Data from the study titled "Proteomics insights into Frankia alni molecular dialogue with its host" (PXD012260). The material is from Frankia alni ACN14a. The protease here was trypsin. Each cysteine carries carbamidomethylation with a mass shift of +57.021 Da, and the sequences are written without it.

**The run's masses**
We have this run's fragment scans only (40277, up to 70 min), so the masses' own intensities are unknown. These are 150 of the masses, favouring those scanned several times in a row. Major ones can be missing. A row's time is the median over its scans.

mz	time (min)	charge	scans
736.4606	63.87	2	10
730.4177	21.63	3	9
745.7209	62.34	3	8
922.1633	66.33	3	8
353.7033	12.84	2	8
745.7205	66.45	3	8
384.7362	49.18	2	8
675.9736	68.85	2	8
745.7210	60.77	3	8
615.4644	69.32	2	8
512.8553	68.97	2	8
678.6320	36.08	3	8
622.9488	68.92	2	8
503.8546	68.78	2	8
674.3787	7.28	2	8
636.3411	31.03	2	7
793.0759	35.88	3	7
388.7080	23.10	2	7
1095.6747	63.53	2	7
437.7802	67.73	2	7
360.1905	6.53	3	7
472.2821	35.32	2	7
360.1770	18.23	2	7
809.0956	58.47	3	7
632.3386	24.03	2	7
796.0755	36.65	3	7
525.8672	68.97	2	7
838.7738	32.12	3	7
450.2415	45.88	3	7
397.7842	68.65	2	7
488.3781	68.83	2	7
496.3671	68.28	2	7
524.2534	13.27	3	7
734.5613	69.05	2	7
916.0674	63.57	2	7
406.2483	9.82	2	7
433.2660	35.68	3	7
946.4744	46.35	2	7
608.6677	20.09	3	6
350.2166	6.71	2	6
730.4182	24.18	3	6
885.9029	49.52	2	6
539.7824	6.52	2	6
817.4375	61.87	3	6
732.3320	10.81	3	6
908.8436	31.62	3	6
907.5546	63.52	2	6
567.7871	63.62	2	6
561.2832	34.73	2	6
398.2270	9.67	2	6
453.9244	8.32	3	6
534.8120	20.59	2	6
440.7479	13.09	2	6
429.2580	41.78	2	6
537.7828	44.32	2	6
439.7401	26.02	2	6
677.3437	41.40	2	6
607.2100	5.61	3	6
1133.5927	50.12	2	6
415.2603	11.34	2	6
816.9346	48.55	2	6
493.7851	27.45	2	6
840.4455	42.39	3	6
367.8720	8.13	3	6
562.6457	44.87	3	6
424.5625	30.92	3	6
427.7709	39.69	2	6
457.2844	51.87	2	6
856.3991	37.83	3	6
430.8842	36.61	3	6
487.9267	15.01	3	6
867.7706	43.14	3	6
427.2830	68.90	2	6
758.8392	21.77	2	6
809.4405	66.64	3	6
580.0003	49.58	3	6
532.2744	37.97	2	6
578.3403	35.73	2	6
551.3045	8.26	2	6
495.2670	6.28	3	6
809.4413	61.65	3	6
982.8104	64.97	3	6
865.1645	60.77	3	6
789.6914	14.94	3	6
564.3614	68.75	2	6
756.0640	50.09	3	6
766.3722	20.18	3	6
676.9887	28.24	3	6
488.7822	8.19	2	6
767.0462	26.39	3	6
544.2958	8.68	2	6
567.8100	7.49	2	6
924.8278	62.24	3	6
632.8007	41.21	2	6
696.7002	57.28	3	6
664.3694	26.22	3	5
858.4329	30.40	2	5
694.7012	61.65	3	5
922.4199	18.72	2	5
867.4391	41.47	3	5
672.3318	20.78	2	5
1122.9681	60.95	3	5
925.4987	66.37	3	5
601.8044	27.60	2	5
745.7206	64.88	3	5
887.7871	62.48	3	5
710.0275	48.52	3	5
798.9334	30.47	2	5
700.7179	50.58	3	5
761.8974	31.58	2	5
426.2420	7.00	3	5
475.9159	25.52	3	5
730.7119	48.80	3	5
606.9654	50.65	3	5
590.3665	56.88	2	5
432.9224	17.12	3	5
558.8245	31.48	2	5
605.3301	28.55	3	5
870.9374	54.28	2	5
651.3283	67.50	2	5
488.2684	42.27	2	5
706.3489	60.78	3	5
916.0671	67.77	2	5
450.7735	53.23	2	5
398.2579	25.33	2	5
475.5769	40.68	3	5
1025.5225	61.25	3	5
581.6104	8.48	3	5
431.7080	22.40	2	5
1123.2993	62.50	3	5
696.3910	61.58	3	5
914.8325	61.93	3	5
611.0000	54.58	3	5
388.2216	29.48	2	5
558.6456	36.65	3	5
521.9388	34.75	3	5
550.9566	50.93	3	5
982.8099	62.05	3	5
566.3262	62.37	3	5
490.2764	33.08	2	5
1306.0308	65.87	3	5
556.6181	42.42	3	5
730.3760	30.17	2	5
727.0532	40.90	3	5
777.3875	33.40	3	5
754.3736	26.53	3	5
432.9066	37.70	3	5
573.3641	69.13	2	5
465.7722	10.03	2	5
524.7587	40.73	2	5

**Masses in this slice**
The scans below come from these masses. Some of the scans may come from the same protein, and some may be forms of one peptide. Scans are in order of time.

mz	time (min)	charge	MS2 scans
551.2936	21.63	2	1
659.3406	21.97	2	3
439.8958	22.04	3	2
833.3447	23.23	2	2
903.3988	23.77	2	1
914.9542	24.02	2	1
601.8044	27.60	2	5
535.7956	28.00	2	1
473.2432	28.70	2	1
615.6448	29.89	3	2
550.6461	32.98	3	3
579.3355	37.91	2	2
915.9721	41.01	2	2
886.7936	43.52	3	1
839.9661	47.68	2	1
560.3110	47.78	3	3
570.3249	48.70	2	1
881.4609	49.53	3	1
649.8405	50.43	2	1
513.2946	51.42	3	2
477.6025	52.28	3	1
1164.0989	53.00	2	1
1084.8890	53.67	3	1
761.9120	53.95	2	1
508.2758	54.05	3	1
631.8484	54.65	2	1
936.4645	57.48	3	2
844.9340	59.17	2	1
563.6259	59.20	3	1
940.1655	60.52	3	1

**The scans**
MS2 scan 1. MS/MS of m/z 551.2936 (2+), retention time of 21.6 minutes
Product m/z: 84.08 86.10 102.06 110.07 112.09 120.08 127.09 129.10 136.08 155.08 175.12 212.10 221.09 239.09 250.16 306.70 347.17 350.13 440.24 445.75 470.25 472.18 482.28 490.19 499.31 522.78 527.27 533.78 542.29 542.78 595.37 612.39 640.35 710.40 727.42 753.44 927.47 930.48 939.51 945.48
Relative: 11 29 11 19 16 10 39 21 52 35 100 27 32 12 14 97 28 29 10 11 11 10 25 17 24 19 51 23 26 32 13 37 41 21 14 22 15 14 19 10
Rank 1: GPGYDLPARR
Confidence in the match: high
Fragment annotation:
| m/z | ion |
|---|---|
| 175.12 | y(1) |
| 306.70 | y(5)(2+) |
| 136.08 | Y immonium |
| 127.09 | a(2) |
| 612.39 | y(5) |
| 155.08 | b(2) |
| 542.78 | parent-17(2+) |
| 221.09 | int(GY) |
| 86.10 | L/I immonium |
| 212.10 | b(3) |
| 542.29 | parent-18(2+) |
| 482.28 | y(4)-17 |
| 499.31 | y(4) |
| 710.40 | y(6)-17 |
| 522.78 | y(9)(2+) |
| 490.19 | b(5) |
| 112.09 | R-17 immonium |
| 927.47 | b(9) |
| 727.42 | y(6) |
| 930.48 | y(8)-17 |
| 595.37 | y(5)-17 |
| 445.75 | y(7)(2+) |
| 472.18 | b(5)-18 |

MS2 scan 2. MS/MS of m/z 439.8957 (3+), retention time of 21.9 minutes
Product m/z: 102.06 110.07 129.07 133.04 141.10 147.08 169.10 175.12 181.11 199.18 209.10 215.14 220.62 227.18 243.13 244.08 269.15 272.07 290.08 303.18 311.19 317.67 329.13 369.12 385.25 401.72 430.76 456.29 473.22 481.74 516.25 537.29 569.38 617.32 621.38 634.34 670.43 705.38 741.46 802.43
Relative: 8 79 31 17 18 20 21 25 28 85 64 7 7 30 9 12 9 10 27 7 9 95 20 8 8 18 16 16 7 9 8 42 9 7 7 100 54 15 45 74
Rank 1: LLECPAPPHQR
Confidence in the match: high
Fragment annotation:
| m/z | ion |
|---|---|
| 634.34 | y(5) |
| 317.67 | y(5)(2+) |
| 199.18 | a(2) |
| 110.07 | H immonium |
| 802.43 | y(7) |
| 537.29 | y(4) |
| 227.18 | b(2) |
| 290.08 | int(EC) |
| 175.12 | y(1) |
| 169.10 | int(PA) |
| 329.13 | int(CPA) |
| 141.10 | int(PA-28) |
| 401.72 | y(7)(2+) |
| 133.04 | C(cam) immonium |
| 705.38 | y(6) |
| 272.07 | int(EC-18) |
| 481.74 | y(8)(2+) |
| 243.13 | int(LE) |
| 269.15 | y(4)(2+) |
| 102.06 | E immonium |
| 516.25 | b(4) |
| 220.62 | y(3)(2+) |
| 303.18 | y(2) |
| 473.22 | y(8)-17(2+) |
| 617.32 | y(5)-17 |
| 215.14 | int(LE-28) |

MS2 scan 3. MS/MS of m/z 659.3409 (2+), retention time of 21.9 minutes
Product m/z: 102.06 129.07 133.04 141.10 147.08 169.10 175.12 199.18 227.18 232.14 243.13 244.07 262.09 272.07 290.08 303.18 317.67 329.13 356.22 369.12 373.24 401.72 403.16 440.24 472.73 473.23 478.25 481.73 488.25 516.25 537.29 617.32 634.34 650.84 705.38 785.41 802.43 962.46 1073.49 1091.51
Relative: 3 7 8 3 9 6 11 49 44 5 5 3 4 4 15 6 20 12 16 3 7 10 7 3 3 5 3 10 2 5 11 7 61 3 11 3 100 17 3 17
Same neutral mass as scan 2, at another charge and at about the same time. Recurring here: scan 2's y(2), y(4), y(5), y(5)(2+), y(6), y(7), y(7)(2+) and y(8)(2+).
Rank 1: LLECPAPPHQR
Confidence in the match: high
Fragment annotation:
| m/z | ion |
|---|---|
| 802.43 | y(7) |
| 634.34 | y(5) |
| 199.18 | a(2) |
| 227.18 | b(2) |
| 317.67 | y(5)(2+) |
| 962.46 | y(8) |
| 1091.51 | y(9) |
| 356.22 | b(3) |
| 290.08 | int(EC) |
| 329.13 | int(CPA) |
| 175.12 | y(1) |
| 537.29 | y(4) |
| 705.38 | y(6) |
| 401.72 | y(7)(2+) |
| 481.73 | y(8)(2+) |
| 133.04 | C(cam) immonium |
| 617.32 | y(5)-17 |
| 403.16 | int(LEC) |
| 303.18 | y(2) |
| 169.10 | int(PA) |
| 473.23 | y(8)-17(2+) |
| 516.25 | b(4) |
| 243.13 | int(LE) |
| 272.07 | int(EC-18) |
| 262.09 | int(EC-28) |
| 1073.49 | y(9)-18 |
| 785.41 | y(7)-17 |
| 440.24 | y(3) |
| 141.10 | int(PA-28) |
| 102.06 | E immonium |
| 488.25 | a(4) |

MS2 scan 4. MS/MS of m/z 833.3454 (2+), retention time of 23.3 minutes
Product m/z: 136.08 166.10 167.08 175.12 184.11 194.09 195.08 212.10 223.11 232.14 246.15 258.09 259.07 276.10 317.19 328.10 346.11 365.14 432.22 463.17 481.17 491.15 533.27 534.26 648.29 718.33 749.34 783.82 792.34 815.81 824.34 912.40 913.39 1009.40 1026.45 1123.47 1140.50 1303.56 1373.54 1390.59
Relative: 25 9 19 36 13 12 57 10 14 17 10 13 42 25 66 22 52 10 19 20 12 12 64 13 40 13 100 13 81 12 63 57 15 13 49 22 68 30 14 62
Rank 1: QM[Oxidation]SYNNYTDTDAAR
Confidence in the match: high
Fragment annotation:
| m/z | ion |
|---|---|
| 749.34 | y(7) |
| 1140.50 | y(10) |
| 317.19 | y(3) |
| 533.27 | y(5) |
| 824.34 | parent-18(2+) |
| 1390.59 | y(12) |
| 912.40 | y(8) |
| 346.11 | b(3)-17 |
| 1026.45 | y(9) |
| 259.07 | b(2)-17 |
| 648.29 | y(6) |
| 175.12 | y(1) |
| 1303.56 | y(11) |
| 276.10 | b(2) |
| 136.08 | Y immonium |
| 1123.47 | y(10)-17 |
| 432.22 | y(4) |
| 258.09 | b(2)-18 |
| 246.15 | y(2) |
| 212.10 | b(2)-64 |

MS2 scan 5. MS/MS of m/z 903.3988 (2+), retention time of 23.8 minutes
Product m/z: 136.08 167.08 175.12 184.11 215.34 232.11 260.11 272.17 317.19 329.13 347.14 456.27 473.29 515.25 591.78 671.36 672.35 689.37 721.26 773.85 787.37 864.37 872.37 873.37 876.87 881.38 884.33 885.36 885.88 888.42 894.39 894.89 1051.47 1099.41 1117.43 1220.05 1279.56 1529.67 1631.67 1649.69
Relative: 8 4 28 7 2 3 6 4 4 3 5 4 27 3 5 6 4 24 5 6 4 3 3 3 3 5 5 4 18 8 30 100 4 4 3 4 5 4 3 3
Rank 1: QMSYNNYTDTDAARR
Confidence in the match: fairly high
Fragment annotation:
| m/z | ion |
|---|---|
| 894.89 | parent-17(2+) |
| 894.39 | parent-18(2+) |
| 175.12 | y(1) |
| 473.29 | y(4) |
| 689.37 | y(6) |
| 888.42 | y(8)-17 |
| 136.08 | Y immonium |
| 260.11 | b(2) |
| 773.85 | y(13)(2+) |
| 671.36 | y(6)-18 |
| 884.33 | b(7)-17 |
| 347.14 | b(3) |
| 591.78 | y(10)(2+) |
| 721.26 | b(6)-17 |
| 1279.56 | y(11)-17 |
| 456.27 | y(4)-17 |
| 787.37 | y(7)-17 |
| 1099.41 | b(9)-18 |
| 1529.67 | y(13)-17 |
| 672.35 | y(6)-17 |
| 1051.47 | y(9)-17 |
| 1117.43 | b(9) |
| 232.11 | a(2) |
| 1631.67 | b(14) |
| 329.13 | b(3)-18 |

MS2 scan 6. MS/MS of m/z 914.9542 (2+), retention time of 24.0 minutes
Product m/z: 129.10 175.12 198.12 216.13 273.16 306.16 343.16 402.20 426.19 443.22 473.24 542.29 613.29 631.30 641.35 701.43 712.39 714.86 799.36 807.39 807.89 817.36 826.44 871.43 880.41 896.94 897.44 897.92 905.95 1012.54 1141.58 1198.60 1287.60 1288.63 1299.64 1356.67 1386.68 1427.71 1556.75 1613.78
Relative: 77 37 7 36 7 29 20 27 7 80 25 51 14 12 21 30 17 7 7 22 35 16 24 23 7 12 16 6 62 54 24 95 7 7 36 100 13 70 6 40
Rank 1: SKGEAGTGEVSNAVVHMR
Confidence in the match: high
Fragment annotation:
| m/z | ion |
|---|---|
| 1356.67 | y(13) |
| 1198.60 | y(11) |
| 443.22 | y(3) |
| 1427.71 | y(14) |
| 905.95 | parent-18(2+) |
| 1012.54 | y(9) |
| 542.29 | y(4) |
| 1613.78 | y(16) |
| 175.12 | y(1) |
| 216.13 | b(2) |
| 1299.64 | y(12) |
| 807.89 | y(16)(2+) iso1 |
| 306.16 | y(2) |
| 402.20 | b(4) |
| 473.24 | b(5) |
| 1141.58 | y(10) |
| 826.44 | y(7) |
| 871.43 | y(17)(2+) |
| 807.39 | y(16)(2+) |
| 641.35 | y(5) |
| 712.39 | y(6) |
| 817.36 | b(9) |
| 613.29 | b(7)-18 |
| 1386.68 | b(15) |
| 631.30 | b(7) |
| 426.19 | y(3)-17 |
| 799.36 | b(9)-18 |
| 273.16 | b(3) |
| 198.12 | b(2)-18 |
| 1556.75 | y(15) |

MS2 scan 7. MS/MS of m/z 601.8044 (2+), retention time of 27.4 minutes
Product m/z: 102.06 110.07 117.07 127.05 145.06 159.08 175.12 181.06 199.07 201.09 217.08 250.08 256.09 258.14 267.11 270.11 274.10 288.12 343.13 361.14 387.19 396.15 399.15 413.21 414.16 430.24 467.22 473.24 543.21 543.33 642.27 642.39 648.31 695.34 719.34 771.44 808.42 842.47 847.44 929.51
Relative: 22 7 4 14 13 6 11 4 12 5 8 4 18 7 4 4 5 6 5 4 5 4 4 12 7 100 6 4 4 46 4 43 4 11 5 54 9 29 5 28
Rank 1: GSESAEVIPTGR
Confidence in the match: high
Fragment annotation:
| m/z | ion |
|---|---|
| 430.24 | y(4) |
| 771.44 | y(7) |
| 543.33 | y(5) |
| 642.39 | y(6) |
| 842.47 | y(8) |
| 929.51 | y(9) |
| 102.06 | E immonium |
| 256.09 | b(3)-18 |
| 127.05 | b(2)-18 |
| 145.06 | b(2) |
| 199.07 | int(SE-18) |
| 413.21 | y(4)-17 |
| 175.12 | y(1) |
| 217.08 | int(SE) |
| 414.16 | b(5)-18 |
| 288.12 | int(ESA) |
| 159.08 | int(SA) |
| 201.09 | int(AE) |
| 274.10 | b(3) |
| 343.13 | b(4)-18 |
| 642.27 | b(7)-18 |
| 543.21 | b(6)-18 |
| 117.07 | a(2) |
| 270.11 | int(ESA-18) |
| 361.14 | b(4) |

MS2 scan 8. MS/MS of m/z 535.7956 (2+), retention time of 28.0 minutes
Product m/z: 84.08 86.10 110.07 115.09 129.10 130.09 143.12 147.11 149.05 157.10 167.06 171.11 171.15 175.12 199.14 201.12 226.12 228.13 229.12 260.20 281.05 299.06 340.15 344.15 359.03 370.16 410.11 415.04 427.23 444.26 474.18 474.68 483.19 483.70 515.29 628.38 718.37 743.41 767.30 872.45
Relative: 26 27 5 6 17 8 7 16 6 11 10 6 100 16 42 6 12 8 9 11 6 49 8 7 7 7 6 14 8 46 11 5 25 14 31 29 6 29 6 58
Rank 1: VVEDLAPATR
Confidence in the match: high
Fragment annotation:
| m/z | ion |
|---|---|
| 171.15 | a(2) |
| 872.45 | y(8) |
| 444.26 | y(4) |
| 199.14 | b(2) |
| 515.29 | y(5) |
| 628.38 | y(6) |
| 743.41 | y(7) |
| 86.10 | L/I immonium |
| 175.12 | y(1) |
| 229.12 | int(VE) |
| 427.23 | y(4)-17 |
| 344.15 | int(VED) |
| 201.12 | int(VE-28) |

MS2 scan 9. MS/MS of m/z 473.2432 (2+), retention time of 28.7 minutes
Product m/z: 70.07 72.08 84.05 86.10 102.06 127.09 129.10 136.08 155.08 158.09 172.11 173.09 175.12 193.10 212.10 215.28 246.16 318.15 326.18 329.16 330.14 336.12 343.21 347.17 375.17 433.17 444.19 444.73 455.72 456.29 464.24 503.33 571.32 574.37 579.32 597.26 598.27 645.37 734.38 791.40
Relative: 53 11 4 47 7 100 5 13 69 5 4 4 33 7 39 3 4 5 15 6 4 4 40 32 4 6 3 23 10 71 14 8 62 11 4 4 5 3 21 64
Compared with scan 1, the neutral mass is about 156.10 Da lighter. Shared peaks include that scan's b(2), b(3) and y(1). Shifted by that mass, divided by the ion's charge: that scan's y(4) to 343.21 (y(3) here), y(5) to 456.29 (y(4) here), y(6) to 571.32 (y(5) here), y(9)(2+) to 444.73 (y(8)(2+) here).
Rank 1: GPGYDLPAR
Confidence in the match: high
Fragment annotation:
| m/z | ion |
|---|---|
| 127.09 | a(2) |
| 456.29 | y(4) |
| 155.08 | b(2) |
| 791.40 | y(7) |
| 571.32 | y(5) |
| 70.07 | P immonium |
| 86.10 | L/I immonium |
| 343.21 | y(3) |
| 212.10 | b(3) |
| 175.12 | y(1) |
| 347.17 | a(4) |
| 444.73 | y(8)(2+) |
| 734.38 | y(6) |
| 326.18 | y(3)-17 |
| 464.24 | parent-18(2+) |
| 136.08 | Y immonium |
| 433.17 | int(PGYD) |
| 158.09 | y(1)-17 |
| 318.15 | int(PGY) |
| 375.17 | b(4) |
| 246.16 | y(2) |
| 336.12 | int(GYD) |

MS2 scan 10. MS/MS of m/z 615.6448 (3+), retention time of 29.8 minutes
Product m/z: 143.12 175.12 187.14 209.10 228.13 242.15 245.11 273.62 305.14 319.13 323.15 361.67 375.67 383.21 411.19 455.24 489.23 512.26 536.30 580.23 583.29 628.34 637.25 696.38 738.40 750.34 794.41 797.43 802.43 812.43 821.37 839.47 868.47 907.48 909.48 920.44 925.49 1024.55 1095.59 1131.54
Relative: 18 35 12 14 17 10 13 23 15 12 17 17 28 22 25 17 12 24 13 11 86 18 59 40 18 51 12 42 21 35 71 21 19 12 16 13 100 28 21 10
Rank 1: HANPCGIAVGATIAEAHR
Confidence in the match: high
Fragment annotation:
| m/z | ion |
|---|---|
| 925.49 | y(9) |
| 583.29 | y(5) |
| 821.37 | b(8) |
| 637.25 | b(6) |
| 750.34 | b(7) |
| 797.43 | y(7) |
| 696.38 | y(6) |
| 175.12 | y(1) |
| 375.67 | b(7)(2+) |
| 1024.55 | y(10) |
| 411.19 | b(8)(2+) |
| 512.26 | y(4) |
| 383.21 | y(3) |
| 1095.59 | y(11) |
| 868.47 | y(8) |
| 228.13 | int(AVG) |
| 323.15 | b(3) |
| 305.14 | b(3)-18 |
| 209.10 | b(2) |
| 920.44 | b(9) |
| 489.23 | b(10)(2+) |
| 907.48 | y(9)-18 |
| 319.13 | b(6)(2+) |
| 580.23 | b(5) |
| 1131.54 | b(12)-18 |
Probably co-isolated: AAVQALREPPPSPEQVR [z=3] - b(3) 242.15, y(5) 628.34, y(7) 812.43, b(8) 839.47, y(8) 909.48

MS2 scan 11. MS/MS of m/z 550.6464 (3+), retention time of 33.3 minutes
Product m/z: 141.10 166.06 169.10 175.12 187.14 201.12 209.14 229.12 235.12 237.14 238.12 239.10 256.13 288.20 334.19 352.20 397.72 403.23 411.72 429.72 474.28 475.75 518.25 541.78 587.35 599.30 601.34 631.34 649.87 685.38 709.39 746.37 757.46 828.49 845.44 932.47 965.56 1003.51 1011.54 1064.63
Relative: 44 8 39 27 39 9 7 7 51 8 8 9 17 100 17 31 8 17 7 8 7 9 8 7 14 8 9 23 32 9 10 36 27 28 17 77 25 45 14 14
Rank 1: TLHPHVHAGLLADLR
Confidence in the match: high
Fragment annotation:
| m/z | ion |
|---|---|
| 288.20 | y(2) |
| 235.12 | int(HP) |
| 187.14 | a(2) |
| 649.87 | y(12)(2+) |
| 352.20 | b(3) |
| 828.49 | y(8) |
| 757.46 | y(7) |
| 175.12 | y(1) |
| 965.56 | y(9) |
| 334.19 | b(3)-18 |
| 403.23 | y(3) |
| 1064.63 | y(10) |
| 587.35 | y(5) |
| 709.39 | y(13)-18(2+) |
| 475.75 | b(9)(2+) |
| 201.12 | int(DL-28) |
| 685.38 | b(6) |
| 601.34 | y(11)(2+) |
| 599.30 | int(PHVHAG) |
| 237.14 | int(HV) |
| 209.14 | int(HV-28) |
| 474.28 | y(9)-18(2+) |
| 411.72 | b(7)(2+) |
| 229.12 | int(DL) |

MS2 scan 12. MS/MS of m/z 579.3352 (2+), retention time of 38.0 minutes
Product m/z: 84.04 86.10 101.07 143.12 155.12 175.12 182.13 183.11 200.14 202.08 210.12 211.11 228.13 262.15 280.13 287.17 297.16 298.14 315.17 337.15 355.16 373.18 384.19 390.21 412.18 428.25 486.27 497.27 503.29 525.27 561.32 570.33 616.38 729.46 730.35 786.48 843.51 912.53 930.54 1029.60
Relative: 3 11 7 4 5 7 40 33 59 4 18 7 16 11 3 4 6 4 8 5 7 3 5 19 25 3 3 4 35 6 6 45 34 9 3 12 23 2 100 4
Rank 1: QVSGGLLLQSR
Confidence in the match: high
Fragment annotation:
| m/z | ion |
|---|---|
| 930.54 | y(9) |
| 200.14 | a(2) |
| 570.33 | parent-18(2+) |
| 503.29 | y(4) |
| 616.38 | y(5) |
| 412.18 | b(5)-17 |
| 843.51 | y(8) |
| 390.21 | y(3) |
| 210.12 | b(2)-18 |
| 228.13 | b(2) |
| 786.48 | y(7) |
| 86.10 | L/I immonium |
| 262.15 | y(2) |
| 729.46 | y(6) |
| 315.17 | b(3) |
| 175.12 | y(1) |
| 355.16 | b(4)-17 |
| 211.11 | b(2)-17 |
| 101.07 | a(1) |
| 525.27 | b(6)-17 |
| 297.16 | b(3)-18 |
| 1029.60 | y(10) |
| 202.08 | int(SGG) |
| 298.14 | b(3)-17 |
| 287.17 | a(3) |
| 486.27 | y(4)-17 |
| 84.04 | Q-17 immonium |
| 373.18 | y(3)-17 |
| 912.53 | y(9)-18 |

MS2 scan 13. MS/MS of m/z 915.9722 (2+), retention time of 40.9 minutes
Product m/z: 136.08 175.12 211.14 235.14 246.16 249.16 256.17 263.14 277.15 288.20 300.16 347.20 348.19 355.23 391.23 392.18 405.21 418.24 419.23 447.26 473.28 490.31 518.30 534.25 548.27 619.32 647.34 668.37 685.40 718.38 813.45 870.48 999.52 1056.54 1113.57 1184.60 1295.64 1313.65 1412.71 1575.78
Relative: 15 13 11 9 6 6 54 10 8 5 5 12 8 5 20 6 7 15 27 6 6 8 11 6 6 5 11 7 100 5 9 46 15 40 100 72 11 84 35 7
Rank 1: AALYVEAGGEGQPGLATAR
Confidence in the match: high
Fragment annotation:
| m/z | ion |
|---|---|
| 685.40 | y(7) |
| 1113.57 | y(12) |
| 1313.65 | y(14) |
| 1184.60 | y(13) |
| 256.17 | b(3) |
| 870.48 | y(9) |
| 1056.54 | y(11) |
| 1412.71 | y(15) |
| 419.23 | b(4) |
| 391.23 | a(4) |
| 418.24 | y(4) |
| 136.08 | Y immonium |
| 999.52 | y(10) |
| 175.12 | y(1) |
| 347.20 | y(3) |
| 1295.64 | y(14)-18 |
| 647.34 | b(6) |
| 518.30 | b(5) |
| 263.14 | int(YV) |
| 235.14 | int(YV-28) |
| 813.45 | y(8) |
| 277.15 | int(LY) |
| 490.31 | a(5) |
| 348.19 | int(ALY) |
| 1575.78 | y(16) |
| 668.37 | y(7)-17 |
| 246.16 | y(2) |
| 249.16 | int(LY-28) |
| 447.26 | int(ALYV) |
| 392.18 | int(YVE) |
| 300.16 | int(VEA) |
| 718.38 | b(7) |

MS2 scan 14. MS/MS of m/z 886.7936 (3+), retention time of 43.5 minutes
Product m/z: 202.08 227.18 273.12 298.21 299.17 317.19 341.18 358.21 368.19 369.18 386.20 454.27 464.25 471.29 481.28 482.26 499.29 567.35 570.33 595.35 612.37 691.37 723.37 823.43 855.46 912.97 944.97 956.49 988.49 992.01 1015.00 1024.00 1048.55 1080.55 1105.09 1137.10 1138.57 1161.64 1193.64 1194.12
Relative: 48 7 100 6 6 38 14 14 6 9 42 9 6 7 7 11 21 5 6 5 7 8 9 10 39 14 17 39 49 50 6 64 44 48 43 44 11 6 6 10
Rank 1: SNAILLASDGATVGVGM[Oxidation]GQVNRVDAAR
Confidence in the match: fairly high
Fragment annotation:
| m/z | ion |
|---|---|
| 273.12 | b(3) |
| 1024.00 | y(21)(2+) |
| 992.01 | y(21)-64(2+) |
| 988.49 | y(20)(2+) |
| 202.08 | b(2) |
| 1080.55 | y(22)(2+) |
| 1048.55 | y(22)-64(2+) |
| 1137.10 | y(23)(2+) |
| 1105.09 | y(23)-64(2+) |
| 386.20 | b(4) |
| 956.49 | y(20)-64(2+) |
| 317.19 | y(3) |
| 499.29 | b(5) |
| 944.97 | y(19)(2+) |
| 358.21 | a(4) |
| 912.97 | y(19)-64(2+) |
| 482.26 | b(5)-17 |
| 823.43 | y(16)(2+) |
| 369.18 | b(4)-17 |
| 723.37 | y(14)(2+) |
| 691.37 | y(14)-64(2+) |
| 471.29 | a(5) |
| 481.28 | b(5)-18 |
| 227.18 | int(IL) |
| 612.37 | b(6) |
| 368.19 | b(4)-18 |
| 1161.64 | y(24)-64(2+) |
| 1193.64 | y(24)(2+) |
| 299.17 | int(NAI) |
| 298.21 | int(AIL) |
| 1015.00 | y(21)-18(2+) |

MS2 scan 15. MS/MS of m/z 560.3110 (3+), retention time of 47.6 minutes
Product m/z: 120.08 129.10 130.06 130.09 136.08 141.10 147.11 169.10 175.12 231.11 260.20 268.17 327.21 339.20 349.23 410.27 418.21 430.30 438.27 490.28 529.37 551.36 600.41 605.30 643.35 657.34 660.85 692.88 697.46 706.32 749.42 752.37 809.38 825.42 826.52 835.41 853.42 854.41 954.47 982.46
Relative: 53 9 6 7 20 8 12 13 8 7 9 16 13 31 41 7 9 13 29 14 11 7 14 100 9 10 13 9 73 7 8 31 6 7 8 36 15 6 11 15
Rank 1: RAVYDFTEPAVAVIK
Confidence in the match: high
Fragment annotation:
| m/z | ion |
|---|---|
| 605.30 | b(5) |
| 697.46 | y(7) |
| 120.08 | F immonium |
| 349.23 | y(7)(2+) |
| 835.41 | b(7)-18 |
| 752.37 | b(6) |
| 339.20 | int(PAVA) |
| 438.27 | int(PAVAV) |
| 136.08 | Y immonium |
| 268.17 | int(PAV) |
| 853.42 | b(7) |
| 982.46 | b(8) |
| 490.28 | b(4) |
| 600.41 | y(6) |
| 169.10 | int(PA) |
| 327.21 | b(3) |
| 430.30 | y(4) |
| 147.11 | y(1) |
| 529.37 | y(5) |
| 954.47 | a(8) |
| 418.21 | b(7)-18(2+) |
| 260.20 | y(2) |
| 129.10 | y(1)-18 |
| 141.10 | int(PA-28) |
| 130.09 | y(1)-17 |
| 825.42 | a(7) |
| 551.36 | int(PAVAVI) |

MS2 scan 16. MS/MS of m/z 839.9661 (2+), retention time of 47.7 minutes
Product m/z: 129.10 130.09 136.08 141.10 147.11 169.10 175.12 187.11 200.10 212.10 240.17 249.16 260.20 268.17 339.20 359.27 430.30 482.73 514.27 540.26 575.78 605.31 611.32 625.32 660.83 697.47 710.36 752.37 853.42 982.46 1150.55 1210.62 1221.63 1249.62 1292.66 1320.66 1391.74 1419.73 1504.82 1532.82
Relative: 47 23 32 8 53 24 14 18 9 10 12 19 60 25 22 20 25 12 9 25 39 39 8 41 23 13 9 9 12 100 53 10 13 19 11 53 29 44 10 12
The same neutral mass as scan 15, in a different charge state and at about the same time. Recurring here: that scan's b(5), b(6), b(7), b(8), y(1), y(2), y(4) and y(7).
Rank 1: RAVYDFTEPAVAVIK
Confidence in the match: high
Fragment annotation:
| m/z | ion |
|---|---|
| 982.46 | b(8) |
| 260.20 | y(2) |
| 1320.66 | b(12) |
| 1150.55 | b(10) |
| 147.11 | y(1) |
| 129.10 | y(1)-18 |
| 1419.73 | b(13) |
| 625.32 | b(11)(2+) |
| 605.31 | b(5) |
| 575.78 | b(10)(2+) |
| 136.08 | Y immonium |
| 1391.74 | a(13) |
| 430.30 | y(4) |
| 540.26 | b(9)(2+) |
| 268.17 | int(PAV) |
| 169.10 | int(PA) |
| 130.09 | y(1)-17 |
| 660.83 | b(12)(2+) |
| 339.20 | int(PAVA) |
| 359.27 | y(3) |
| 1249.62 | b(11) |
| 697.47 | y(7) |
| 1221.63 | a(11) |
| 1532.82 | b(14) |
| 482.73 | b(8)-18(2+) |
| 853.42 | b(7) |
| 1292.66 | a(12) |
| 1504.82 | a(14) |
| 752.37 | b(6) |
| 141.10 | int(PA-28) |

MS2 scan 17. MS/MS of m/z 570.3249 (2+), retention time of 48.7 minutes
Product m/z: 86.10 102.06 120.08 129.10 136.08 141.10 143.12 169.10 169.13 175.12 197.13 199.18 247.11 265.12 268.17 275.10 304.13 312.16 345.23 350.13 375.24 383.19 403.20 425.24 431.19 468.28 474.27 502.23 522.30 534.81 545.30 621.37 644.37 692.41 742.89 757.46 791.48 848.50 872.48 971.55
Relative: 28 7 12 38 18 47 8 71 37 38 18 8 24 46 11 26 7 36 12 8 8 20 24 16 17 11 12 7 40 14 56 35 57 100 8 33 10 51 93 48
Rank 1: APVDLVAEVAR
Confidence in the match: high
Fragment annotation:
| m/z | ion |
|---|---|
| 872.48 | y(8) |
| 169.10 | b(2) |
| 644.37 | y(6) |
| 545.30 | y(5) |
| 971.55 | y(9) |
| 141.10 | a(2) |
| 175.12 | y(1) |
| 169.13 | int(PV-28) |
| 312.16 | int(PVD) |
| 757.46 | y(7) |
| 86.10 | L/I immonium |
| 383.19 | b(4) |
| 197.13 | int(PV) |
| 425.24 | int(PVDL) |
| 534.81 | y(10)(2+) |
| 474.27 | y(4) |
| 345.23 | y(3) |
| 268.17 | b(3) |
| 102.06 | E immonium |
Probably co-isolated: EYGVAVFTVR [z=2] - b(3) 350.13, y(3) 375.24, y(4) 522.30, y(5) 621.37, y(6) 692.41, y(7) 791.48, y(8) 848.50

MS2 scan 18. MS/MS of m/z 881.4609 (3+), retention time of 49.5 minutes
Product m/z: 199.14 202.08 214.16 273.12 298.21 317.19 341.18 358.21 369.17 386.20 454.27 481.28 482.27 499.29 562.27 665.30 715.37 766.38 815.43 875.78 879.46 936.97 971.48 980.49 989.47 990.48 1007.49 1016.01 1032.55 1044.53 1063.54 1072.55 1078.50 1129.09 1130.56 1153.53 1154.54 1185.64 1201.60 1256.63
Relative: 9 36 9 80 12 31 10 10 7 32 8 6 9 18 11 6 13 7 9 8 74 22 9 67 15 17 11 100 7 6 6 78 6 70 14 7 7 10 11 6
Against scan 14, this peptide measures about 16.00 Da lighter. Shared peaks include scan 14's b(2), b(3), b(4), b(5) and y(3). Moved by the same mass, divided by the ion's charge: that scan's y(14)(2+) to 715.37, y(16)(2+) to 815.43, y(19)(2+) to 936.97, y(20)(2+) to 980.49, y(21)(2+) to 1016.01.
Rank 1: SNAILLASDGATVGVGMGQVNRVDAAR
Confidence in the match: fairly high
Fragment annotation:
| m/z | ion |
|---|---|
| 1016.01 | y(21)(2+) |
| 273.12 | b(3) |
| 1072.55 | y(22)(2+) |
| 879.46 | y(18)(2+) |
| 1129.09 | y(23)(2+) |
| 980.49 | y(20)(2+) |
| 202.08 | b(2) |
| 386.20 | b(4) |
| 317.19 | y(3) |
| 936.97 | y(19)(2+) |
| 499.29 | b(5) |
| 715.37 | y(14)(2+) |
| 298.21 | int(AIL) |
| 1007.49 | y(21)-17(2+) |
| 1185.64 | y(24)(2+) |
| 358.21 | a(4) |
| 815.43 | y(16)(2+) |
| 971.48 | y(20)-18(2+) |
| 482.27 | b(5)-17 |
| 875.78 | parent-17(3+) |
| 369.17 | b(4)-17 |
| 1063.54 | y(22)-18(2+) |
| 1256.63 | y(12)-17 |
| 481.28 | b(5)-18 |

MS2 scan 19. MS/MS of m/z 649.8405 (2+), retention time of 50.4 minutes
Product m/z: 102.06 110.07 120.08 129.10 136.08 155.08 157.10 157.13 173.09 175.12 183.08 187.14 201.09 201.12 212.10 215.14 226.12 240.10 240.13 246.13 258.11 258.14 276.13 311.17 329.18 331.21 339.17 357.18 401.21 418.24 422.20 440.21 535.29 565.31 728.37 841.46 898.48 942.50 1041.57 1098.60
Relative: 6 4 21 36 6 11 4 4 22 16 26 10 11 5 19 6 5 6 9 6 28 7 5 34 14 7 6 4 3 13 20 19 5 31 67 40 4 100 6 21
Rank 1: EAGVTLYFSGVR
Confidence in the match: high
Fragment annotation:
| m/z | ion |
|---|---|
| 942.50 | y(8) |
| 728.37 | y(6) |
| 841.46 | y(7) |
| 129.10 | int(GV-28) |
| 565.31 | y(5) |
| 258.11 | b(3) |
| 183.08 | b(2)-18 |
| 173.09 | a(2) |
| 1098.60 | y(10) |
| 120.08 | F immonium |
| 440.21 | b(5)-18 |
| 175.12 | y(1) |
| 329.18 | a(4) |
| 418.24 | y(4) |
| 201.09 | b(2) |
| 187.14 | int(TL-28) |
| 240.13 | int(GVT-18) |
| 258.14 | int(GVT) |
| 331.21 | y(3) |
| 215.14 | int(TL) |
| 240.10 | b(3)-18 |
| 339.17 | b(4)-18 |
| 136.08 | Y immonium |
| 102.06 | a(1) |
| 1041.57 | y(9) |
| 201.12 | int(VT) |
| 357.18 | b(4) |
| 157.10 | int(GV) |
| 401.21 | y(4)-17 |

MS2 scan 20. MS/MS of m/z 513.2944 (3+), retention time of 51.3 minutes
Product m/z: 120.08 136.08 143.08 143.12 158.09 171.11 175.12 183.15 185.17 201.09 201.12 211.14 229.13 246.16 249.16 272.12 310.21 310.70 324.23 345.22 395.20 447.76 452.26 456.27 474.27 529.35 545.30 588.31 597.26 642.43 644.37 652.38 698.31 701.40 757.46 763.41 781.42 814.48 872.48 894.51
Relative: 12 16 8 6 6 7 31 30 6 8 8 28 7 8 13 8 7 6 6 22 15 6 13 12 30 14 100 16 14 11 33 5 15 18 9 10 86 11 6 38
Compared with scan 17, this peptide measures about 398.23 Da heavier. Shared peaks include that scan's y(1), y(3), y(4), y(5), y(6), y(7) and y(8). Moved by the same mass: that scan's b(4) to 781.42 (b(7) here).
Rank 1: ELRAPVDLVAEVAR
Confidence in the match: high
Fragment annotation:
| m/z | ion |
|---|---|
| 545.30 | y(5) |
| 781.42 | b(7) |
| 894.51 | b(8) |
| 644.37 | y(6) |
| 175.12 | y(1) |
| 474.27 | y(4) |
| 345.22 | y(3) |
| 452.26 | b(4)-18 |
| 763.41 | b(7)-18 |
| 757.46 | y(7) |
| 246.16 | y(2) |
| 201.09 | int(AE) |
| 171.11 | int(VA) |
| 229.13 | y(2)-17 |
| 872.48 | y(8) |
| 158.09 | y(1)-17 |
| 143.12 | int(VA-28) |
| 447.76 | b(8)(2+) |

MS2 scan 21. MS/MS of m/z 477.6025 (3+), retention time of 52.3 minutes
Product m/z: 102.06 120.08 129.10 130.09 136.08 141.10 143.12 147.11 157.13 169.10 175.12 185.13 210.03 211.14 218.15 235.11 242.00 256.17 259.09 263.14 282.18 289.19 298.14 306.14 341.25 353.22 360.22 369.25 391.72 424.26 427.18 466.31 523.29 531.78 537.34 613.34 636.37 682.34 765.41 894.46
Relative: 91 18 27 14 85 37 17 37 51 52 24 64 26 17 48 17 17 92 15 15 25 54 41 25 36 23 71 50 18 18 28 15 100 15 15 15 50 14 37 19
Rank 1: LAALPAEELYAAAK
Confidence in the match: high
Fragment annotation:
| m/z | ion |
|---|---|
| 523.29 | y(5) |
| 256.17 | b(3) |
| 102.06 | E immonium |
| 136.08 | Y immonium |
| 360.22 | y(4) |
| 185.13 | b(2) |
| 289.19 | y(3) |
| 169.10 | int(PA) |
| 157.13 | a(2) |
| 636.37 | y(6) |
| 369.25 | b(4) |
| 218.15 | y(2) |
| 298.14 | int(PAE) |
| 147.11 | y(1) |
| 141.10 | int(PA-28) |
| 765.41 | y(7) |
| 341.25 | a(4) |
| 427.18 | int(PAEE) |
| 129.10 | y(1)-18 |
| 306.14 | int(YAA) |
| 282.18 | int(ALP) |
| 353.22 | int(AALP) |
| 894.46 | y(8) |
| 211.14 | int(LP) |
| 235.11 | int(YA) |
| 466.31 | b(5) |
| 531.78 | y(10)(2+) |
| 537.34 | b(6) |
| 259.09 | int(EE) |
| 130.09 | y(1)-17 |

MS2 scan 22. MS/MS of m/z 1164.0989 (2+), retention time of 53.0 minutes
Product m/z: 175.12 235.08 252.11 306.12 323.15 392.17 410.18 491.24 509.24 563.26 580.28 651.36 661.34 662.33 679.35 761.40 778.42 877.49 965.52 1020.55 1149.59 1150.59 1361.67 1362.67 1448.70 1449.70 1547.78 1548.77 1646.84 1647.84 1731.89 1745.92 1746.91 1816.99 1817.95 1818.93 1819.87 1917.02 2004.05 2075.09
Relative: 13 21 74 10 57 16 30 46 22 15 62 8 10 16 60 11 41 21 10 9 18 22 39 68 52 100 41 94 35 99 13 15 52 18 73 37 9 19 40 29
Rank 1: NHASVAVVVSPDEYAQLAEAVR via the M+2 peak
Confidence in the match: high
Fragment annotation:
| m/z | ion |
|---|---|
| 1449.70 | y(13) iso1 |
| 1647.84 | y(15) iso1 |
| 1548.77 | y(14) iso1 |
| 252.11 | b(2) |
| 1362.67 | y(12) iso1 |
| 580.28 | b(6) |
| 679.35 | b(7) |
| 323.15 | b(3) |
| 1746.91 | y(16) iso1 |
| 1448.70 | y(13) |
| 491.24 | b(5)-18 |
| 1547.78 | y(14) |
| 778.42 | b(8) |
| 1361.67 | y(12) |
| 1646.84 | y(15) |
| 410.18 | b(4) |
| 509.24 | b(5) |
| 1150.59 | y(10) iso1 |
| 877.49 | b(9) |
| 235.08 | b(2)-17 |
| 1149.59 | y(10) |
| 392.17 | b(4)-18 |
| 662.33 | b(7)-17 |
| 1745.92 | y(16) |
| 563.26 | b(6)-17 |
| 175.12 | y(1) |
| 761.40 | b(8)-17 |
| 661.34 | b(7)-18 |
| 306.12 | b(3)-17 |
| 1020.55 | y(9) |
| 651.36 | a(7) |

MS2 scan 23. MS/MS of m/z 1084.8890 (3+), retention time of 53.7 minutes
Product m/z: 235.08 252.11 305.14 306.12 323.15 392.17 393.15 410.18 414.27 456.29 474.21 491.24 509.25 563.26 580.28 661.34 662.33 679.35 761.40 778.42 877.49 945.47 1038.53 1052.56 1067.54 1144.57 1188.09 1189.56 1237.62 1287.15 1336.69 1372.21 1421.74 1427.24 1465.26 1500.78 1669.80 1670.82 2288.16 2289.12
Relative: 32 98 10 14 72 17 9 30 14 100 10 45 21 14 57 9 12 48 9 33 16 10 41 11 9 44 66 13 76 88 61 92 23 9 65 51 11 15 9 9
Rank 1: NHASVAVVVSPDEYAQLAEAVRGPGYDLPAR via the M+1 peak
Confidence in the match: fairly high
Fragment annotation:
| m/z | ion |
|---|---|
| 456.29 | y(4) |
| 252.11 | b(2) |
| 1372.21 | y(26)(2+) |
| 1287.15 | y(24)(2+) |
| 1237.62 | y(23)(2+) |
| 323.15 | b(3) |
| 1188.09 | y(22)(2+) |
| 1465.26 | y(28)(2+) |
| 1336.69 | y(25)(2+) |
| 580.28 | b(6) |
| 1500.78 | y(29)(2+) |
| 679.35 | b(7) |
| 491.24 | b(5)-18 |
| 1144.57 | y(21)(2+) |
| 1038.53 | y(19)(2+) |
| 778.42 | b(8) |
| 235.08 | b(2)-17 |
| 410.18 | b(4) |
| 1421.74 | y(27)(2+) |
| 509.25 | b(5) |
| 392.17 | b(4)-18 |
| 877.49 | b(9) |
| 563.26 | b(6)-17 |
| 306.12 | b(3)-17 |
| 662.33 | b(7)-17 |
| 305.14 | b(3)-18 |
| 945.47 | y(9) |
| 1067.54 | b(21)-17(2+) |
| 661.34 | b(7)-18 |
| 761.40 | b(8)-17 |
| 393.15 | b(4)-17 |

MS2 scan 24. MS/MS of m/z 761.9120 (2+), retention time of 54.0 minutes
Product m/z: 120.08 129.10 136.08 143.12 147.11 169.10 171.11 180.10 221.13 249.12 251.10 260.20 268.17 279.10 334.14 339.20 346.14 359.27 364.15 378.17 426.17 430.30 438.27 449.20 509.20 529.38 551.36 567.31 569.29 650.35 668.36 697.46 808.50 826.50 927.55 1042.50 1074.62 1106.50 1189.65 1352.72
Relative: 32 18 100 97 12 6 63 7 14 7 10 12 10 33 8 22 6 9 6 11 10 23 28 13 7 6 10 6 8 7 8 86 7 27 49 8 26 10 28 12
Against scan 15, this peptide measures about 156.10 Da lighter. Recurring here: scan 15's y(1), y(2), y(4), y(5) and y(7). Moved by the same mass: that scan's b(3) to 171.11 (b(2) here), b(5) to 449.20 (b(4) here).
Rank 1: AVYDFTEPAVAVIK
Confidence in the match: high
Fragment annotation:
| m/z | ion |
|---|---|
| 136.08 | Y immonium |
| 143.12 | a(2) |
| 697.46 | y(7) |
| 171.11 | b(2) |
| 927.55 | y(9) |
| 279.10 | int(YD) |
| 120.08 | F immonium |
| 438.27 | int(PAVAV) |
| 1189.65 | y(11) |
| 826.50 | y(8) |
| 1074.62 | y(10) |
| 430.30 | y(4) |
| 339.20 | int(PAVA) |
| 129.10 | y(1)-18 |
| 221.13 | int(FT-28) |
| 449.20 | b(4) |
| 1352.72 | y(12) |
| 260.20 | y(2) |
| 147.11 | y(1) |
| 378.17 | int(VYD) |
| 268.17 | int(PAV) |
| 426.17 | int(YDF) |
| 551.36 | int(PAVAVI) |
| 251.10 | int(YD-28) |
| 359.27 | y(3) |
| 249.12 | int(FT) |
| 808.50 | y(8)-18 |
| 346.14 | int(DFT-18) |
| 169.10 | int(PA) |
| 529.38 | y(5) |
| 364.15 | int(DFT) |

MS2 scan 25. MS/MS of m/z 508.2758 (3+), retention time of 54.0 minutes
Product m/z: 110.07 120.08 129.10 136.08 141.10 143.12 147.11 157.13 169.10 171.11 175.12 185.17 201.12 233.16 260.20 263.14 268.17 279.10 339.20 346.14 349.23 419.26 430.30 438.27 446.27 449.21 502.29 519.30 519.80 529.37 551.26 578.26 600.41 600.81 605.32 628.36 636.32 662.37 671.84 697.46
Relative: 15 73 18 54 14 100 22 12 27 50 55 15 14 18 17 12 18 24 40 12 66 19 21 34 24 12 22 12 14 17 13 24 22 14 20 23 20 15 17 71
The same neutral mass as scan 24, at another charge and at about the same time. Shared peaks include scan 24's b(2), y(1), y(2), y(4), y(5) and y(7).
Rank 1: AVYDFTEPAVAVIK
Confidence in the match: high
Fragment annotation:
| m/z | ion |
|---|---|
| 143.12 | a(2) |
| 120.08 | F immonium |
| 697.46 | y(7) |
| 349.23 | y(7)(2+) |
| 136.08 | Y immonium |
| 171.11 | b(2) |
| 339.20 | int(PAVA) |
| 438.27 | int(PAVAV) |
| 169.10 | int(PA) |
| 279.10 | int(YD) |
| 578.26 | b(5)-18 |
| 600.41 | y(6) |
| 147.11 | y(1) |
| 430.30 | y(4) |
| 268.17 | int(PAV) |
| 129.10 | y(1)-18 |
| 529.37 | y(5) |
| 260.20 | y(2) |
| 141.10 | int(PA-28) |
| 263.14 | int(VY) |

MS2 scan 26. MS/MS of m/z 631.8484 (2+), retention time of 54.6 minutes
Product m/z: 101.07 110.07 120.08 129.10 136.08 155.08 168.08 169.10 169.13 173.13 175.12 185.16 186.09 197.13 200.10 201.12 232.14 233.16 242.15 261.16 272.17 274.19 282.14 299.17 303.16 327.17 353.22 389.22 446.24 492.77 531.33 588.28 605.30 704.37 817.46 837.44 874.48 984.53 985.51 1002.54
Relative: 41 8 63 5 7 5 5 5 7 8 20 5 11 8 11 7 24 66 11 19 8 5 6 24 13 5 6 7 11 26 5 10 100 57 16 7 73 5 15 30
Rank 1: FLQGIVPFEGR
Confidence in the match: high
Fragment annotation:
| m/z | ion |
|---|---|
| 605.30 | y(5) |
| 874.48 | y(8) |
| 233.16 | a(2) |
| 120.08 | F immonium |
| 704.37 | y(6) |
| 101.07 | Q immonium |
| 1002.54 | y(9) |
| 492.77 | y(9)-18(2+) |
| 232.14 | y(2) |
| 299.17 | int(LQG) |
| 175.12 | y(1) |
| 261.16 | b(2) |
| 817.46 | y(7) |
| 985.51 | y(9)-17 |
| 303.16 | y(5)(2+) |
| 186.09 | int(QG) |
| 446.24 | b(4) |
| 242.15 | int(LQ) |
| 588.28 | y(5)-17 |
| 197.13 | int(VP) |
| 169.13 | int(VP-28) |
| 389.22 | b(3) |
| 984.53 | y(9)-18 |

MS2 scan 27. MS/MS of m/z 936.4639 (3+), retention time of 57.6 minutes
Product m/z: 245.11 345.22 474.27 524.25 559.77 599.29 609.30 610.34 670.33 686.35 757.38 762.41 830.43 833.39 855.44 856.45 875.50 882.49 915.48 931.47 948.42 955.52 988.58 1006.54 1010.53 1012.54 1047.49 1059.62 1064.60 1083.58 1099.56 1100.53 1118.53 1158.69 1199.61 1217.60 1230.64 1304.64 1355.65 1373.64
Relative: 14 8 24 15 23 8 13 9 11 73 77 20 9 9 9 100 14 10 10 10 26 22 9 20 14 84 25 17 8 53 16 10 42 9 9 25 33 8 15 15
Rank 1: AFAHTAAYDVAVSSWFAGVVAPDEVAR
Confidence in the match: high
Fragment annotation:
| m/z | ion |
|---|---|
| 856.45 | y(8) |
| 1012.54 | y(10) |
| 757.38 | y(7) |
| 686.35 | y(6) |
| 1083.58 | y(11) |
| 1118.53 | b(11) |
| 1230.64 | y(12) |
| 948.42 | b(9) |
| 1217.60 | b(12) |
| 1047.49 | b(10) |
| 474.27 | y(4) |
| 559.77 | b(11)(2+) |
| 955.52 | y(9) |
| 524.25 | b(10)(2+) |
| 1373.64 | b(14)-18 |
| 609.30 | b(12)(2+) |
| 670.33 | b(7) |
| 1100.53 | b(11)-18 |
| 833.39 | b(8) |
| 1304.64 | b(13) |
| 599.29 | b(6) |
| 345.22 | y(3) |

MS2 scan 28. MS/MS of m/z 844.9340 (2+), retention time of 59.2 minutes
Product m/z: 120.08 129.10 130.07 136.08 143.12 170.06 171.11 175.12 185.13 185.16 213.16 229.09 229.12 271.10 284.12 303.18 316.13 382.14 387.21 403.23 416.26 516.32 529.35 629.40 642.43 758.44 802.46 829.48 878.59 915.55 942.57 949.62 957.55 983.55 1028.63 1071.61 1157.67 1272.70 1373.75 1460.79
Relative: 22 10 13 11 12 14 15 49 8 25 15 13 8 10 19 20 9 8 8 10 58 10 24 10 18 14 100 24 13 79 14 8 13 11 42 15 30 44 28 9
Rank 1: GGNSTDELICLILQR
Confidence in the match: high
Fragment annotation:
| m/z | ion |
|---|---|
| 802.46 | y(6) |
| 915.55 | y(7) |
| 416.26 | y(3) |
| 175.12 | y(1) |
| 1272.70 | y(10) |
| 1028.63 | y(8) |
| 1157.67 | y(9) |
| 1373.75 | y(11) |
| 529.35 | y(4) |
| 303.18 | y(2) |
| 642.43 | y(5) |
| 229.09 | b(3) |
| 316.13 | b(4) |
| 1460.79 | y(12) |
| 387.21 | int(LIC) |

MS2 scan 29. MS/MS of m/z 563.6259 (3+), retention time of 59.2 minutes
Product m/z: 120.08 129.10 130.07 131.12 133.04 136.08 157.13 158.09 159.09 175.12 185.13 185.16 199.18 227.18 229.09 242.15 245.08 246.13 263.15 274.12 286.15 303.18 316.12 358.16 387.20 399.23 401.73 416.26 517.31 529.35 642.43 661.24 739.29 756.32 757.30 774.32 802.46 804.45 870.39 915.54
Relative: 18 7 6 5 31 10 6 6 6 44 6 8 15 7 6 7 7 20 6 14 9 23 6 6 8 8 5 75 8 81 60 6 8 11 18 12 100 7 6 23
Same neutral mass as scan 28, at another charge and at about the same time. The peaks in common include scan 28's b(4), y(1), y(2), y(3), y(4), y(5), y(6) and y(7).
Rank 1: GGNSTDELICLILQR
Confidence in the match: high
Fragment annotation:
| m/z | ion |
|---|---|
| 802.46 | y(6) |
| 529.35 | y(4) |
| 416.26 | y(3) |
| 642.43 | y(5) |
| 175.12 | y(1) |
| 133.04 | C(cam) immonium |
| 303.18 | y(2) |
| 915.54 | y(7) |
| 246.13 | int(IC-28) |
| 757.30 | b(8)-17 |
| 199.18 | int(LI-28) |
| 274.12 | int(IC) |
| 774.32 | b(8) |
| 756.32 | b(8)-18 |
| 286.15 | y(2)-17 |
| 387.20 | int(LIC) |
| 399.23 | y(3)-17 |
| 245.08 | int(DE) |
| 227.18 | int(LI) |
| 242.15 | int(LQ) |
| 661.24 | b(7) |
| 158.09 | y(1)-17 |
| 358.16 | int(DEL) |
| 870.39 | b(9)-17 |
| 229.09 | b(3) |
| 316.12 | b(4) |
| 401.73 | y(6)(2+) |

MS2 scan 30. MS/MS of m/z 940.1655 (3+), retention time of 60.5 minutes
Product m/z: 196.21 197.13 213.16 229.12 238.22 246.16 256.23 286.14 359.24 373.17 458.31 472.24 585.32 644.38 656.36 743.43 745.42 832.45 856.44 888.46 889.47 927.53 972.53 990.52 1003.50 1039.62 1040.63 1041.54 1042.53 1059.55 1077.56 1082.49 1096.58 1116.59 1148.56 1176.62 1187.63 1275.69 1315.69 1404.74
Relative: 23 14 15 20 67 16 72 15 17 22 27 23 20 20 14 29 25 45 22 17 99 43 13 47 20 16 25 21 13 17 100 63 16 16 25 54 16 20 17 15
Rank 1: SGLDVLAEAFLAAGVEVVSTGSTADVLAR
Confidence in the match: high
Fragment annotation:
| m/z | ion |
|---|---|
| 1077.56 | y(11) |
| 889.47 | y(9) |
| 1176.62 | y(12) |
| 990.52 | y(10) |
| 832.45 | y(8) |
| 458.31 | y(4) |
| 745.42 | y(7) |
| 472.24 | b(5) |
| 856.44 | b(9) |
| 373.17 | b(4) |
| 229.12 | int(LD) |
| 1003.50 | b(10) |
| 644.38 | y(6) |
| 1275.69 | y(13) |
| 585.32 | b(6) |
| 1059.55 | y(11)-18 |
| 1315.69 | b(14) |
| 359.24 | y(3) |
| 246.16 | y(2) |
| 1116.59 | b(11) |
| 1187.63 | b(12) |
| 213.16 | int(VL) |
| 286.14 | int(GLD) |
| 1404.74 | y(14) |
| 656.36 | b(7) |

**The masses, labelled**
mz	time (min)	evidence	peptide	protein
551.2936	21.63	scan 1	GPGYDLPARR	purH
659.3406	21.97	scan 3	LLECPAPPHQR	purH
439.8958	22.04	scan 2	LLECPAPPHQR	purH
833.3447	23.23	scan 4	QM[Oxidation]SYNNYTDTDAAR	purH
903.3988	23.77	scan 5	QMSYNNYTDTDAARR	purH
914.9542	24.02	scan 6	SKGEAGTGEVSNAVVHMR	pdx1
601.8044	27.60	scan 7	GSESAEVIPTGR	purH
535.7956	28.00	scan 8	VVEDLAPATR	Molybdopterin oxidoreductase (Q0RAT1)
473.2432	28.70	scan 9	GPGYDLPAR	purH
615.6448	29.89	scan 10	HANPCGIAVGATIAEAHR	purH
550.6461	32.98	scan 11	TLHPHVHAGLLADLR	purH
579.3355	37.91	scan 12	QVSGGLLLQSR	purH
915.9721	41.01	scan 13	AALYVEAGGEGQPGLATAR	purH
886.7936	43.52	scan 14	SNAILLASDGATVGVGM[Oxidation]GQVNRVDAAR	purH
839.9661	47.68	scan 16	RAVYDFTEPAVAVIK	purH
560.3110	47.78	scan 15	RAVYDFTEPAVAVIK	purH
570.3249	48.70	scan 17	APVDLVAEVAR	pdx1
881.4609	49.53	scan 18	SNAILLASDGATVGVGMGQVNRVDAAR	purH
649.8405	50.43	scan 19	EAGVTLYFSGVR	purH
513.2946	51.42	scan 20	ELRAPVDLVAEVAR	pdx1
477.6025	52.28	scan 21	LAALPAEELYAAAK	pdx1
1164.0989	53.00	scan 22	NHASVAVVVSPDEYAQLAEAVR via the M+2 peak	purH
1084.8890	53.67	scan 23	NHASVAVVVSPDEYAQLAEAVRGPGYDLPAR via the M+1 peak	purH
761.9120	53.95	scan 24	AVYDFTEPAVAVIK	purH
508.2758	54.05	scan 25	AVYDFTEPAVAVIK	purH
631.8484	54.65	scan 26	FLQGIVPFEGR	Molybdopterin oxidoreductase (Q0RAT1)
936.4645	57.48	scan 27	AFAHTAAYDVAVSSWFAGVVAPDEVAR	purH
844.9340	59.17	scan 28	GGNSTDELICLILQR	Molybdopterin oxidoreductase (Q0RAT1)
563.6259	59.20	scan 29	GGNSTDELICLILQR	Molybdopterin oxidoreductase (Q0RAT1)
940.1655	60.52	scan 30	SGLDVLAEAFLAAGVEVVSTGSTADVLAR	purH

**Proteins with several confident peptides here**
- Scans 1, 2, 3, 4, 5, 7, 9, 10, 11, 12, 13, 14, 15, 16, 18, 19, 22, 23, 24, 25, 27 and 30: 18 peptides of Bifunctional purine biosynthesis protein PurH (purH, Q0RRJ4). These scans cover residues 17-28, 42-70, 94-108, 165-196, 202-228, 256-274, 280-326, 384-394, 400-410, 451-477 and 533-544 of its 548 residues.
- Scans 6, 17, 20 and 21: 4 peptides of Pyridoxal 5'-phosphate synthase subunit PdxS (pdx1, Q0RNV1). These scans cover residues 164-181 and 190-217 of its 310 residues.
- Scans 8, 26, 28 and 29: 3 peptides of Molybdopterin oxidoreductase (FRAAL6836, Q0RAT1). These scans cover residues 7-17, 46-60 and 82-91 of its 115 residues.